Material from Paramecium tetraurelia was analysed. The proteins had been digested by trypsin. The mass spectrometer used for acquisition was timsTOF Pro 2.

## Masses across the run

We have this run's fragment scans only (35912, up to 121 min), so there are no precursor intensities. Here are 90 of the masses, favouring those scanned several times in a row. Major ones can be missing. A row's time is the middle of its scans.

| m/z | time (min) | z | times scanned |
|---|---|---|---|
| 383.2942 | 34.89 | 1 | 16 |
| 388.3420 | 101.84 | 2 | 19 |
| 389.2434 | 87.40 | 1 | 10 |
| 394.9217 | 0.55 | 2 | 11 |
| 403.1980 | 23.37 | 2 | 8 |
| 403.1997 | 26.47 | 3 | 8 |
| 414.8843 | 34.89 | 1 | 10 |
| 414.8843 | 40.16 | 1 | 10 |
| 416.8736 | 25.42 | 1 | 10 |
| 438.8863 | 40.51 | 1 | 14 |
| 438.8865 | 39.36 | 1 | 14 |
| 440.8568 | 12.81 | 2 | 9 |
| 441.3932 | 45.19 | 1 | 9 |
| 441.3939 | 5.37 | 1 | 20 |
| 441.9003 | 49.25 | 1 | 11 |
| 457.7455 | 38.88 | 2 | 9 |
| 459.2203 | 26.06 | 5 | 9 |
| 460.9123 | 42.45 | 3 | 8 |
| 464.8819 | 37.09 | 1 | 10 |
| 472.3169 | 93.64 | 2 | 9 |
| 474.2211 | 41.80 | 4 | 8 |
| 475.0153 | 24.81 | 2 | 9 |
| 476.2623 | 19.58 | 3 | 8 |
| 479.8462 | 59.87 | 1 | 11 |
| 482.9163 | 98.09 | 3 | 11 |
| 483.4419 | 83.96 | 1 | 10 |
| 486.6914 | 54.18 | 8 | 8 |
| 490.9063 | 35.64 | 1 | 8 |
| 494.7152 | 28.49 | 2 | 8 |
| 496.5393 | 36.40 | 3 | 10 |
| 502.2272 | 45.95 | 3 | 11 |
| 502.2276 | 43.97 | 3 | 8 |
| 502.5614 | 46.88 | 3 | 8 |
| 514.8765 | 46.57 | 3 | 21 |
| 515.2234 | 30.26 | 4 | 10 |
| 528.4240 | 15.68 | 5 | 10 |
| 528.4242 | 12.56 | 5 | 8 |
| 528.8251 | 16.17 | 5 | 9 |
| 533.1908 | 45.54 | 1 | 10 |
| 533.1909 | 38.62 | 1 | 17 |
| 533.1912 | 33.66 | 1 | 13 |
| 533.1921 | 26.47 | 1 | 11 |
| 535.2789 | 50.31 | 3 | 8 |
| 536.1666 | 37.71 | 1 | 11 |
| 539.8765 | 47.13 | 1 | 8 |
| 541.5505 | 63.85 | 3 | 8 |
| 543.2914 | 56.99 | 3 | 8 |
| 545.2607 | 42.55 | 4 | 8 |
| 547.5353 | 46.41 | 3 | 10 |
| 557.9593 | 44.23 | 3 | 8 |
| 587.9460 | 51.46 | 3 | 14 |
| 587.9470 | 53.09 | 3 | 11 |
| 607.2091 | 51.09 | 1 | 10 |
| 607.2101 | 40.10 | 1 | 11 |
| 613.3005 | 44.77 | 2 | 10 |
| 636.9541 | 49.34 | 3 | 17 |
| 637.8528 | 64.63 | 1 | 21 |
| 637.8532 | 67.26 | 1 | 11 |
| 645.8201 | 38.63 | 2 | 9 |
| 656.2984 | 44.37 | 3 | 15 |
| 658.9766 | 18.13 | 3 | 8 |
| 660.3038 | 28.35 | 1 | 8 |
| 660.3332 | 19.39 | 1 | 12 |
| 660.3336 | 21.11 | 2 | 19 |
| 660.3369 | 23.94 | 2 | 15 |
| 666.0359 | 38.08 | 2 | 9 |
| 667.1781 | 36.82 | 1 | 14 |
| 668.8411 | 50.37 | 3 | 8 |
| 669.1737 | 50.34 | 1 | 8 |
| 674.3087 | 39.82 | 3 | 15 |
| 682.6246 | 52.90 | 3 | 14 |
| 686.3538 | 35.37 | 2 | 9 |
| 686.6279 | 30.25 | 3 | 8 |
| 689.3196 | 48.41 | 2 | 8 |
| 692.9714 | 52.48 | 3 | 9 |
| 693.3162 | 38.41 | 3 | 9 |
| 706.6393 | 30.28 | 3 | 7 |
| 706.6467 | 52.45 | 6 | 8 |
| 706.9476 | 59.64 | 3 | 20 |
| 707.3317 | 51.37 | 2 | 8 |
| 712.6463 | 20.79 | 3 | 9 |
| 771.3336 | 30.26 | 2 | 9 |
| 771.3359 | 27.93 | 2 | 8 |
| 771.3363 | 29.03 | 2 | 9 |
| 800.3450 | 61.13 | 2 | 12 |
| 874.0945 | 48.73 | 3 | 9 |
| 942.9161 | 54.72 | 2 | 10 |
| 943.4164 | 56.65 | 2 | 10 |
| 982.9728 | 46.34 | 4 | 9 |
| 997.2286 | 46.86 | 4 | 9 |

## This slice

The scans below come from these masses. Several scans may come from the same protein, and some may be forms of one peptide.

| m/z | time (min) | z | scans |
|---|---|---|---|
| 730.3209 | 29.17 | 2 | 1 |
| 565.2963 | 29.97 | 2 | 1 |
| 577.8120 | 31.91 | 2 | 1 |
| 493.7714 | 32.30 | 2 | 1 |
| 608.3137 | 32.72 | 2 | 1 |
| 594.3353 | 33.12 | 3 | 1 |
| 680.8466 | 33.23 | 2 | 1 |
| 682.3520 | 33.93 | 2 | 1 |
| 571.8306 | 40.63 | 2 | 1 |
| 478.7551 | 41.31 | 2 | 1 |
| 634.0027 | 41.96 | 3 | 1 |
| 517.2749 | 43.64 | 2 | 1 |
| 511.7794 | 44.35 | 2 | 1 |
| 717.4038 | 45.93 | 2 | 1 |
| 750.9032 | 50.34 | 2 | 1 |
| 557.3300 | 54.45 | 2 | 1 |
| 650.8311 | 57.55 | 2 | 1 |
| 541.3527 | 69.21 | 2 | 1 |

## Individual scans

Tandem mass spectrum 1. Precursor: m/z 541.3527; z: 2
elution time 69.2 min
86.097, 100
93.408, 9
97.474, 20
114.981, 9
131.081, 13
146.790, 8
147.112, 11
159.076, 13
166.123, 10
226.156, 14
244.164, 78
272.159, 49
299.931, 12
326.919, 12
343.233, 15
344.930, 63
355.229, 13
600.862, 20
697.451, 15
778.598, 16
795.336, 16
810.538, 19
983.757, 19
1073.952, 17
Assigned peaks:
147.11 y1
244.16 y2
343.23 y3
697.45 y6
810.54 y7
159.08 b2
272.16 b3
226.16 y2-H2O
131.08 a2
355.23 internal-LIQ
86.10 imm(L/I)
Leading candidate: TGLIQILVPK (prob. 99%)
Protein: Protein kinase domain-containing protein (GSPATT00016621001, A0DFJ1)

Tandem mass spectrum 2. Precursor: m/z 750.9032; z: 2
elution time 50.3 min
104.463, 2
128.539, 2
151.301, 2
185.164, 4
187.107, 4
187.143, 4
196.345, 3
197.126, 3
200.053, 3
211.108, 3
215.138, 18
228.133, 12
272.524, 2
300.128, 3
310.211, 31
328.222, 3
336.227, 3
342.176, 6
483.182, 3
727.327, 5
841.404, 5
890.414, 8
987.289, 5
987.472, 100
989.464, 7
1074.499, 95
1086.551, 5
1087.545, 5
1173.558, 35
Assigned peaks:
890.41 y7
987.47 y8
1074.50 y9
1173.56 y10
215.14 b2
328.22 b3
197.13 b2-H2O
310.21 b3-H2O
187.14 a2
187.11 internal-VS
Leading candidate: LTIVSPNETELER (prob. 85%)
Protein: Ribokinase (GSPATT00018377001, A0DM92)

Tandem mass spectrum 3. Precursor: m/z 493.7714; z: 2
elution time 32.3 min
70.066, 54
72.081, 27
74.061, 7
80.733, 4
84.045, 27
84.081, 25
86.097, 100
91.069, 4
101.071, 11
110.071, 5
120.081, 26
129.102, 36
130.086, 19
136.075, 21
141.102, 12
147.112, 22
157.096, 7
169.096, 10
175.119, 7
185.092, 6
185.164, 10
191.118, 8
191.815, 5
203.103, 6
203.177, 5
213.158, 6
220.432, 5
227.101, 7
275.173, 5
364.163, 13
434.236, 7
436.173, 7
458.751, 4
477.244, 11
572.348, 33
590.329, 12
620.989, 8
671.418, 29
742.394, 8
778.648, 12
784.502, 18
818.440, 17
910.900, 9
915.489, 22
Assigned peaks:
147.11 y1
364.16 y3
477.24 y4
590.33 y5
818.44 y7
915.49 y8
169.10 b2
129.10 y1-H2O
130.09 y1-NH3
141.10 a2
185.16 internal-VI-CO
213.16 internal-VI
227.10 internal-PE
70.07 imm(P)
72.08 imm(V)
84.05 imm(E-H2O)
84.08 imm(K-NH3)
86.10 imm(L/I)
Leading candidate: APEVIIGC(+57.02)K (prob. 95%)
Protein: Protein kinase domain-containing protein (GSPATT00016621001, A0DFJ1)

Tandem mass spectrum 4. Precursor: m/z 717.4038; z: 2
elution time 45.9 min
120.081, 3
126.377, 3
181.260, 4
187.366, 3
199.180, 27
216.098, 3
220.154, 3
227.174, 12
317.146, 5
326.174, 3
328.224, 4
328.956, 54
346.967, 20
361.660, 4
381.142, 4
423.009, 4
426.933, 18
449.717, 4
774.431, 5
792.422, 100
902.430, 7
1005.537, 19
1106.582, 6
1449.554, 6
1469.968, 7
Assigned peaks:
792.42 y7
1005.54 y9
1106.58 y10
227.17 b2
328.22 b3
199.18 a2
216.10 internal-TN
317.15 internal-TTN
Leading candidate: LLTTNVPYNATVK (prob. 90%)
Protein: Peptidase M20 dimerisation domain-containing protein (GSPATT00008688001, A0CN80)

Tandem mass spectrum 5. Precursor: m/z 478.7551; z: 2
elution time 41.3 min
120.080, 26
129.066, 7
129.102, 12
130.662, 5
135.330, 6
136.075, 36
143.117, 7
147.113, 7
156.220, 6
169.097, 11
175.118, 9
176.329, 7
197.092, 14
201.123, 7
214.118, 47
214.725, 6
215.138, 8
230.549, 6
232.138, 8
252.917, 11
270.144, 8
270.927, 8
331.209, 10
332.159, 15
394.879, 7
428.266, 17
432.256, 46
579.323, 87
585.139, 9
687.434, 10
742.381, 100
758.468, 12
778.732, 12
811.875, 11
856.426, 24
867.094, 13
Assigned peaks:
175.12 y1
232.14 y2
331.21 y3
432.26 y4
579.32 y5
742.38 y6
856.43 y7
214.12 b2
197.09 b2-NH3
201.12 internal-TV
120.08 imm(F)
136.08 imm(Y)
Leading candidate: VNYFTVGR selected as M+1 (prob. 99%)
Protein: Protein kinase domain-containing protein (GSPATT00016621001, A0DFJ1)

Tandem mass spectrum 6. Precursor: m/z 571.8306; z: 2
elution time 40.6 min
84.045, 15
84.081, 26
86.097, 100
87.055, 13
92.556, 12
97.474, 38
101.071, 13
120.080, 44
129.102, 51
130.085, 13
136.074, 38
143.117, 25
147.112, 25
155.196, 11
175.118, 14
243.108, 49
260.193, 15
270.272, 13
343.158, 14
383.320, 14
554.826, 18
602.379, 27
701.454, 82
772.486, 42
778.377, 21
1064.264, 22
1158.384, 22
Assigned peaks:
147.11 y1
260.19 y2
602.38 y6
701.45 y7
772.49 y8
243.11 b3
129.10 y1-H2O
130.09 y1-NH3
101.07 a2
84.05 imm(Q-NH3)
84.08 imm(K-NH3)
86.10 imm(L/I)
87.06 imm(N)
Leading candidate: GANQAVASALLK (prob. 99%)
Protein: Ribokinase (GSPATT00018377001, A0DM92)

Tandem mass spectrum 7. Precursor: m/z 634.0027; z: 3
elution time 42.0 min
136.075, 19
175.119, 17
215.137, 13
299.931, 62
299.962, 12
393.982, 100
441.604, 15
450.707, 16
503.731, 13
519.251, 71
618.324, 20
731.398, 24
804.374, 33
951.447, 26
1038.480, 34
Assigned peaks:
175.12 y1
519.25 y5
618.32 y6
731.40 y7
215.14 b2
Leading candidate: ITGFQTHTSPVIVSAGER (prob. 90%)
Protein: Uncharacterized protein (GSPATT00025361001, A0EBG0)

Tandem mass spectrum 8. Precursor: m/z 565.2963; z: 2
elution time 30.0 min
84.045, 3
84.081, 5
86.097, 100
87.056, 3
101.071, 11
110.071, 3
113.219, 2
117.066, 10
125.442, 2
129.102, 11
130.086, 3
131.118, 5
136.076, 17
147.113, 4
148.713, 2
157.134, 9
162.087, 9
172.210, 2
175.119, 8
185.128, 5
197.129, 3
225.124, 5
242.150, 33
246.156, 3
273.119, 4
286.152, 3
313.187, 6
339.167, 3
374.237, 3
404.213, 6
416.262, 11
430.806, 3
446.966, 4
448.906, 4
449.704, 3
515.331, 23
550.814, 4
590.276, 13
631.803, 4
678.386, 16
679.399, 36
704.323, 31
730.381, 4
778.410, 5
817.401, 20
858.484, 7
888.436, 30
Assigned peaks:
147.11 y1
404.21 y4
590.28 y6
704.32 y7
817.40 y8
888.44 y9
242.15 b3
313.19 b4
129.10 y1-H2O
130.09 y1-NH3
101.07 a2
157.13 internal-AI-CO
185.13 internal-AI
84.08 imm(K-NH3)
86.10 imm(L/I)
87.06 imm(N)
Leading candidate: GAIALNADDAAK (prob. 99%)
Protein: Succinate--CoA ligase [ADP-forming] subunit beta, mitochondrial (GSPATT00027937001, A0BED7)

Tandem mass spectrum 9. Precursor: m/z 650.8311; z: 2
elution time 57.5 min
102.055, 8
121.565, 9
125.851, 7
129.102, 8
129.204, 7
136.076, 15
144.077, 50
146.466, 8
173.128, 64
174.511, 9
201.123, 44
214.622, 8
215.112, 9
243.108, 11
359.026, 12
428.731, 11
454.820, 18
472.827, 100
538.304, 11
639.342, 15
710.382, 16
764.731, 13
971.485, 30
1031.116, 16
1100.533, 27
Assigned peaks:
538.30 y4
639.34 y5
710.38 y6
971.49 y8
1100.53 y9
201.12 b2
173.13 a2
102.06 imm(E)
136.08 imm(Y)
Leading candidate: SLEFNATSLYR (prob. 95%)
Protein: Cytochrome c oxidase subunit 2 (COII, P08749)

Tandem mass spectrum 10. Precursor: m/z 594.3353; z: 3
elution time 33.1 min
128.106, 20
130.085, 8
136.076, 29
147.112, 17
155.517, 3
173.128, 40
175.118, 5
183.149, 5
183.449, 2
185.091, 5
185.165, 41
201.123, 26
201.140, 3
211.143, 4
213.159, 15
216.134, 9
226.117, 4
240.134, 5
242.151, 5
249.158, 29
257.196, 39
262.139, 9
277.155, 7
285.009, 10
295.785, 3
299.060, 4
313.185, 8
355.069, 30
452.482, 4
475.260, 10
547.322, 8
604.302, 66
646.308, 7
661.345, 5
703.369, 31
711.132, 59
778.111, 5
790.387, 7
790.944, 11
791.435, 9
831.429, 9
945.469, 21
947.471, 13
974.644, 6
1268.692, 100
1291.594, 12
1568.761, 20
Assigned peaks:
175.12 y1
475.26 y4
604.30 y5
703.37 y6
831.43 y7
945.47 y8
1268.69 y11
790.94 y14++
201.12 b2
173.13 a2
183.15 internal-PI-CO
185.09 internal-PS
211.14 internal-PI
216.13 internal-SK
313.19 internal-PSK
Leading candidate: VTPSKPIINQVEAQTR (prob. 99%)
Protein: RanBP2-type domain-containing protein (GSPATT00022106001, A0E0X1)

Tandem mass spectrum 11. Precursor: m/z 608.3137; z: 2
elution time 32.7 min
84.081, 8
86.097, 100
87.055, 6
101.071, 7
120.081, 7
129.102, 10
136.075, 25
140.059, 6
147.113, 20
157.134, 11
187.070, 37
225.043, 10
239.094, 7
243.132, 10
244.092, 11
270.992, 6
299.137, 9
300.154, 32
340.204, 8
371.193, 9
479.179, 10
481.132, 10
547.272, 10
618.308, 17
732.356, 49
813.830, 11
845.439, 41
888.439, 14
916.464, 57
Assigned peaks:
147.11 y1
547.27 y5
618.31 y6
732.36 y7
845.44 y8
916.46 y9
187.07 b2
300.15 b3
371.19 b4
129.10 y1-H2O
243.13 internal-EI
84.08 imm(K-NH3)
86.10 imm(L/I)
87.06 imm(N)
Leading candidate: GEIALNAEEAAK (prob. 99%)
Protein: a variant or close relative of Succinate--CoA ligase [ADP-forming] subunit beta, mitochondrial (GSPATT00027937001, A0BED7)

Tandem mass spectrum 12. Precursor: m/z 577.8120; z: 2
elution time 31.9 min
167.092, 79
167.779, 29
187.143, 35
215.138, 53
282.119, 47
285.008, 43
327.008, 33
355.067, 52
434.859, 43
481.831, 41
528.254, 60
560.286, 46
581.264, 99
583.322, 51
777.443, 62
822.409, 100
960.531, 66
Assigned peaks:
960.53 y9
282.12 b2
581.26 b5
822.41 b7
167.09 a1
Leading candidate: H(+57.02)SALDIQVSK (prob. 40%)
Protein: a variant or close relative of Large ribosomal subunit protein uL6 alpha-beta domain-containing protein (GSPATT00017109001, A0DI71), if the peptide is right

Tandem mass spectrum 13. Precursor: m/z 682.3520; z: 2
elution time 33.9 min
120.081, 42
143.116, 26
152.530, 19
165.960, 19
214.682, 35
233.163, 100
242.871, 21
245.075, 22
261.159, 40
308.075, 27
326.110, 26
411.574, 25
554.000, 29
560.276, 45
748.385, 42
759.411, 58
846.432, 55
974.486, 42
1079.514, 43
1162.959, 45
Assigned peaks:
759.41 y7
846.43 y8
974.49 y9
261.16 b2
233.16 a2
120.08 imm(F)
Leading candidate: FLEQSGLQQSAR (prob. 90%)
Protein: Protein kinase domain-containing protein (GSPATT00016621001, A0DFJ1)

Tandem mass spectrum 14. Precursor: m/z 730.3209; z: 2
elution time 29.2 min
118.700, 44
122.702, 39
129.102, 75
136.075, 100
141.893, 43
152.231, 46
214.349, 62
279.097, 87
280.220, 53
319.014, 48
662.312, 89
Assigned peaks:
662.31 y7
279.10 b2
129.10 y1-H2O
136.08 imm(Y)
Leading candidate: YDYEQVDSAGANK (prob. 60%)
Protein: Phosphoglucomutase-2 (pp63-2, O02606) (or a close relative), if the peptide is right

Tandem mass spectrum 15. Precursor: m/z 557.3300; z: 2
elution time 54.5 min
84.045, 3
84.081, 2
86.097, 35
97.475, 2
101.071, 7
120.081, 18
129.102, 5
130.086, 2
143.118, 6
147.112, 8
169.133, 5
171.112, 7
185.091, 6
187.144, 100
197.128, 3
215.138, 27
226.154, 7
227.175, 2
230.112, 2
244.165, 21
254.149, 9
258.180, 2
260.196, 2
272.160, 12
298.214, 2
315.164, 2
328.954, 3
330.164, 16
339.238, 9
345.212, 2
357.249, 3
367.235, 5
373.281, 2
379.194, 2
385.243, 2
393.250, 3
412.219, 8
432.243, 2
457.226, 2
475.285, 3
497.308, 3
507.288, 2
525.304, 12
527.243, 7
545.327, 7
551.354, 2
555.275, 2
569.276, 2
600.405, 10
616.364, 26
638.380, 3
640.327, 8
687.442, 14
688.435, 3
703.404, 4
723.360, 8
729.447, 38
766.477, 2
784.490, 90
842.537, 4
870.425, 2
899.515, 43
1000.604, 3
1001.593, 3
Assigned peaks:
147.11 y1
260.20 y2
373.28 y3
600.41 y6
687.44 y7
784.49 y8
899.52 y9
215.14 b2
330.16 b3
129.10 y1-H2O
130.09 y1-NH3
766.48 y8-H2O
197.13 b2-H2O
723.36 b8-H2O
187.14 a2
143.12 internal-GL-CO
171.11 internal-GL
185.09 internal-PS
227.18 internal-LI
315.16 internal-SGGL
412.22 internal-PSGGL
525.30 internal-PSGGLI
84.08 imm(K-NH3)
86.10 imm(L/I)
Leading candidate: TLDPSGGLILK (prob. 99%)
Protein: Succinate--CoA ligase [ADP-forming] subunit beta, mitochondrial (GSPATT00027937001, A0BED7)

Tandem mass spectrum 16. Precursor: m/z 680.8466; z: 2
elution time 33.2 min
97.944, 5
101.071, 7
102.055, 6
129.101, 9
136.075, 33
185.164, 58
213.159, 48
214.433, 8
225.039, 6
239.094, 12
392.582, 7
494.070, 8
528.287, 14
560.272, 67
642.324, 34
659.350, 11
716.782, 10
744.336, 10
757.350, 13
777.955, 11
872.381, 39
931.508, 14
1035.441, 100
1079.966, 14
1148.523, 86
Assigned peaks:
528.29 y4
642.32 y5
757.35 y6
872.38 y7
1035.44 y8
1148.52 y9
213.16 b2
185.16 a2
101.07 imm(Q)
136.08 imm(Y)
Leading candidate: VIIYDDNPQQR (prob. 99%)
Protein: UvrD-like helicase ATP-binding domain-containing protein (GSPATT00033210001, A0BXU0)

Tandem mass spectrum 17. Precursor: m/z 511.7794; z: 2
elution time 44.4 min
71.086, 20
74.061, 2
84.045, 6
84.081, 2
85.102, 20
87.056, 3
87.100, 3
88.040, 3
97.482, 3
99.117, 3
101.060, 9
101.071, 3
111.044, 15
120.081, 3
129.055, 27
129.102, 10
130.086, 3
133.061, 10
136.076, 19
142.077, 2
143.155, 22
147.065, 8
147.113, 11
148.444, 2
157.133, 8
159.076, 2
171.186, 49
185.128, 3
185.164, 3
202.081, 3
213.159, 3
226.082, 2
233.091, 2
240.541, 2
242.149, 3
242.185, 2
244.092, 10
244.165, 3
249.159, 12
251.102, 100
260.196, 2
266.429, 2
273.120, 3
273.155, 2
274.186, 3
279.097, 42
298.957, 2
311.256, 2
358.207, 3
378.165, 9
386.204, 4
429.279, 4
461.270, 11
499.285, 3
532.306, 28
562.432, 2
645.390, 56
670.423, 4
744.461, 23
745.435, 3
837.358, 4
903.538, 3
Assigned peaks:
147.11 y1
260.20 y2
461.27 y4
532.31 y5
645.39 y6
744.46 y7
279.10 b2
378.17 b3
129.10 y1-H2O
130.09 y1-NH3
242.19 y2-H2O
88.04 a1
251.10 a2
157.13 internal-LA-CO
159.08 internal-AS
185.13 internal-LA
185.16 internal-VL-CO
202.08 internal-SN
213.16 internal-VL
273.12 internal-ASN
386.20 internal-LASN
84.08 imm(K-NH3)
87.06 imm(N)
136.08 imm(Y)
Leading candidate: DYVLASNLK (prob. 99%)
Protein: Peptidase M20 dimerisation domain-containing protein (GSPATT00008688001, A0CN80)

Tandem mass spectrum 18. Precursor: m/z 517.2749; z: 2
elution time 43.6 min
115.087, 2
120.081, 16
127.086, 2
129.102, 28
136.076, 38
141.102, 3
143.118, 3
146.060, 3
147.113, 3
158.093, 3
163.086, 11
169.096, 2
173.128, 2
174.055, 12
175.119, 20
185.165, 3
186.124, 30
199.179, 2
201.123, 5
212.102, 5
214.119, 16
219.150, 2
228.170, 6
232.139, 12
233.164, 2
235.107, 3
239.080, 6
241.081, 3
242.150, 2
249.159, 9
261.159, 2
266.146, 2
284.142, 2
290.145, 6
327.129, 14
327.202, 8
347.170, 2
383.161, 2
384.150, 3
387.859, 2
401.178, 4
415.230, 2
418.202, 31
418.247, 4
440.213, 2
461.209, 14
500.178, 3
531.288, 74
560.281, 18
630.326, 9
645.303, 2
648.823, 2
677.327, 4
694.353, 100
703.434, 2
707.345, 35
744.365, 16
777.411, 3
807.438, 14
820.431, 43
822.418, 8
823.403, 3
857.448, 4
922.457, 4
Assigned peaks:
175.12 y1
232.14 y2
347.17 y3
461.21 y5
560.28 y6
707.35 y7
820.43 y8
214.12 b2
327.20 b3
158.09 y1-NH3
186.12 a2
120.08 imm(F)
Leading candidate: NVLFVGGDGR (prob. 99%)
Protein: Phosphoglucomutase-2 (pp63-2, O02606) (or a close relative)

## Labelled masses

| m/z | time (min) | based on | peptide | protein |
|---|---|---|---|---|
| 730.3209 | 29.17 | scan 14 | YDYEQVDSAGANK (uncertain) | pp63-2 (or a close relative), if the peptide is right |
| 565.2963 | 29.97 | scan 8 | GAIALNADDAAK | Succinate--CoA ligase [ADP-forming] subunit beta, mitochondrial (A0BED7) |
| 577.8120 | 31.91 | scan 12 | H(+57.02)SALDIQVSK (only a guess) | a variant or close relative of Large ribosomal subunit protein uL6 alpha-beta domain-containing protein (A0DI71), if the peptide is right |
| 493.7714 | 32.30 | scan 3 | APEVIIGC(+57.02)K | Protein kinase domain-containing protein (A0DFJ1) |
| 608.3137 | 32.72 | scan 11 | GEIALNAEEAAK | a variant or close relative of Succinate--CoA ligase [ADP-forming] subunit beta, mitochondrial (A0BED7) |
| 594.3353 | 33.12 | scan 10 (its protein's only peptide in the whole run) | VTPSKPIINQVEAQTR | RanBP2-type domain-containing protein (A0E0X1) (rests on one peptide) |
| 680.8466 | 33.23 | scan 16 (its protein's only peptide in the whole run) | VIIYDDNPQQR | UvrD-like helicase ATP-binding domain-containing protein (A0BXU0) (rests on one peptide) |
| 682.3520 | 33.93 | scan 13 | FLEQSGLQQSAR | Protein kinase domain-containing protein (A0DFJ1) |
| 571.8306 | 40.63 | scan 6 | GANQAVASALLK | Ribokinase (A0DM92) |
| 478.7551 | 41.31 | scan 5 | VNYFTVGR selected as M+1 | Protein kinase domain-containing protein (A0DFJ1) |
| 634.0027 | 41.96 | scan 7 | ITGFQTHTSPVIVSAGER | Uncharacterized protein (A0EBG0) |
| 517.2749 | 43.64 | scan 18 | NVLFVGGDGR | pp63-2 (or a close relative) |
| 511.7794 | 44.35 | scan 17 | DYVLASNLK | Peptidase M20 dimerisation domain-containing protein (A0CN80) |
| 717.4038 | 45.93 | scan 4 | LLTTNVPYNATVK | Peptidase M20 dimerisation domain-containing protein (A0CN80) |
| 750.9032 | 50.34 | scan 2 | LTIVSPNETELER | Ribokinase (A0DM92) |
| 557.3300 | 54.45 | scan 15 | TLDPSGGLILK | Succinate--CoA ligase [ADP-forming] subunit beta, mitochondrial (A0BED7) |
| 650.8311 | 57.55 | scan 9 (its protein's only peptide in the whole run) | SLEFNATSLYR | COII (rests on one peptide) |
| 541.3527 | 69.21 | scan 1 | TGLIQILVPK | Protein kinase domain-containing protein (A0DFJ1) |

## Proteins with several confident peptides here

- Scans 1, 3, 5 and 13: 4 peptides of Protein kinase domain-containing protein (GSPATT00016621001, A0DFJ1). These scans cover residues 11-22, 491-498, 564-572 and 663-672 of its 723 residues.
- Scans 2 and 6: 2 peptides of Ribokinase (GSPATT00018377001, A0DM92). These scans cover residues 45-56 and 184-196 of its 351 residues.
- Scans 4 and 17: 2 peptides of Peptidase M20 dimerisation domain-containing protein (GSPATT00008688001, A0CN80). These scans cover residues 59-67 and 363-375 of its 478 residues.
- Scans 8, 11 and 15: 3 peptides of Succinate--CoA ligase [ADP-forming] subunit beta, mitochondrial (GSPATT00027937001, A0BED7) or of its close relatives.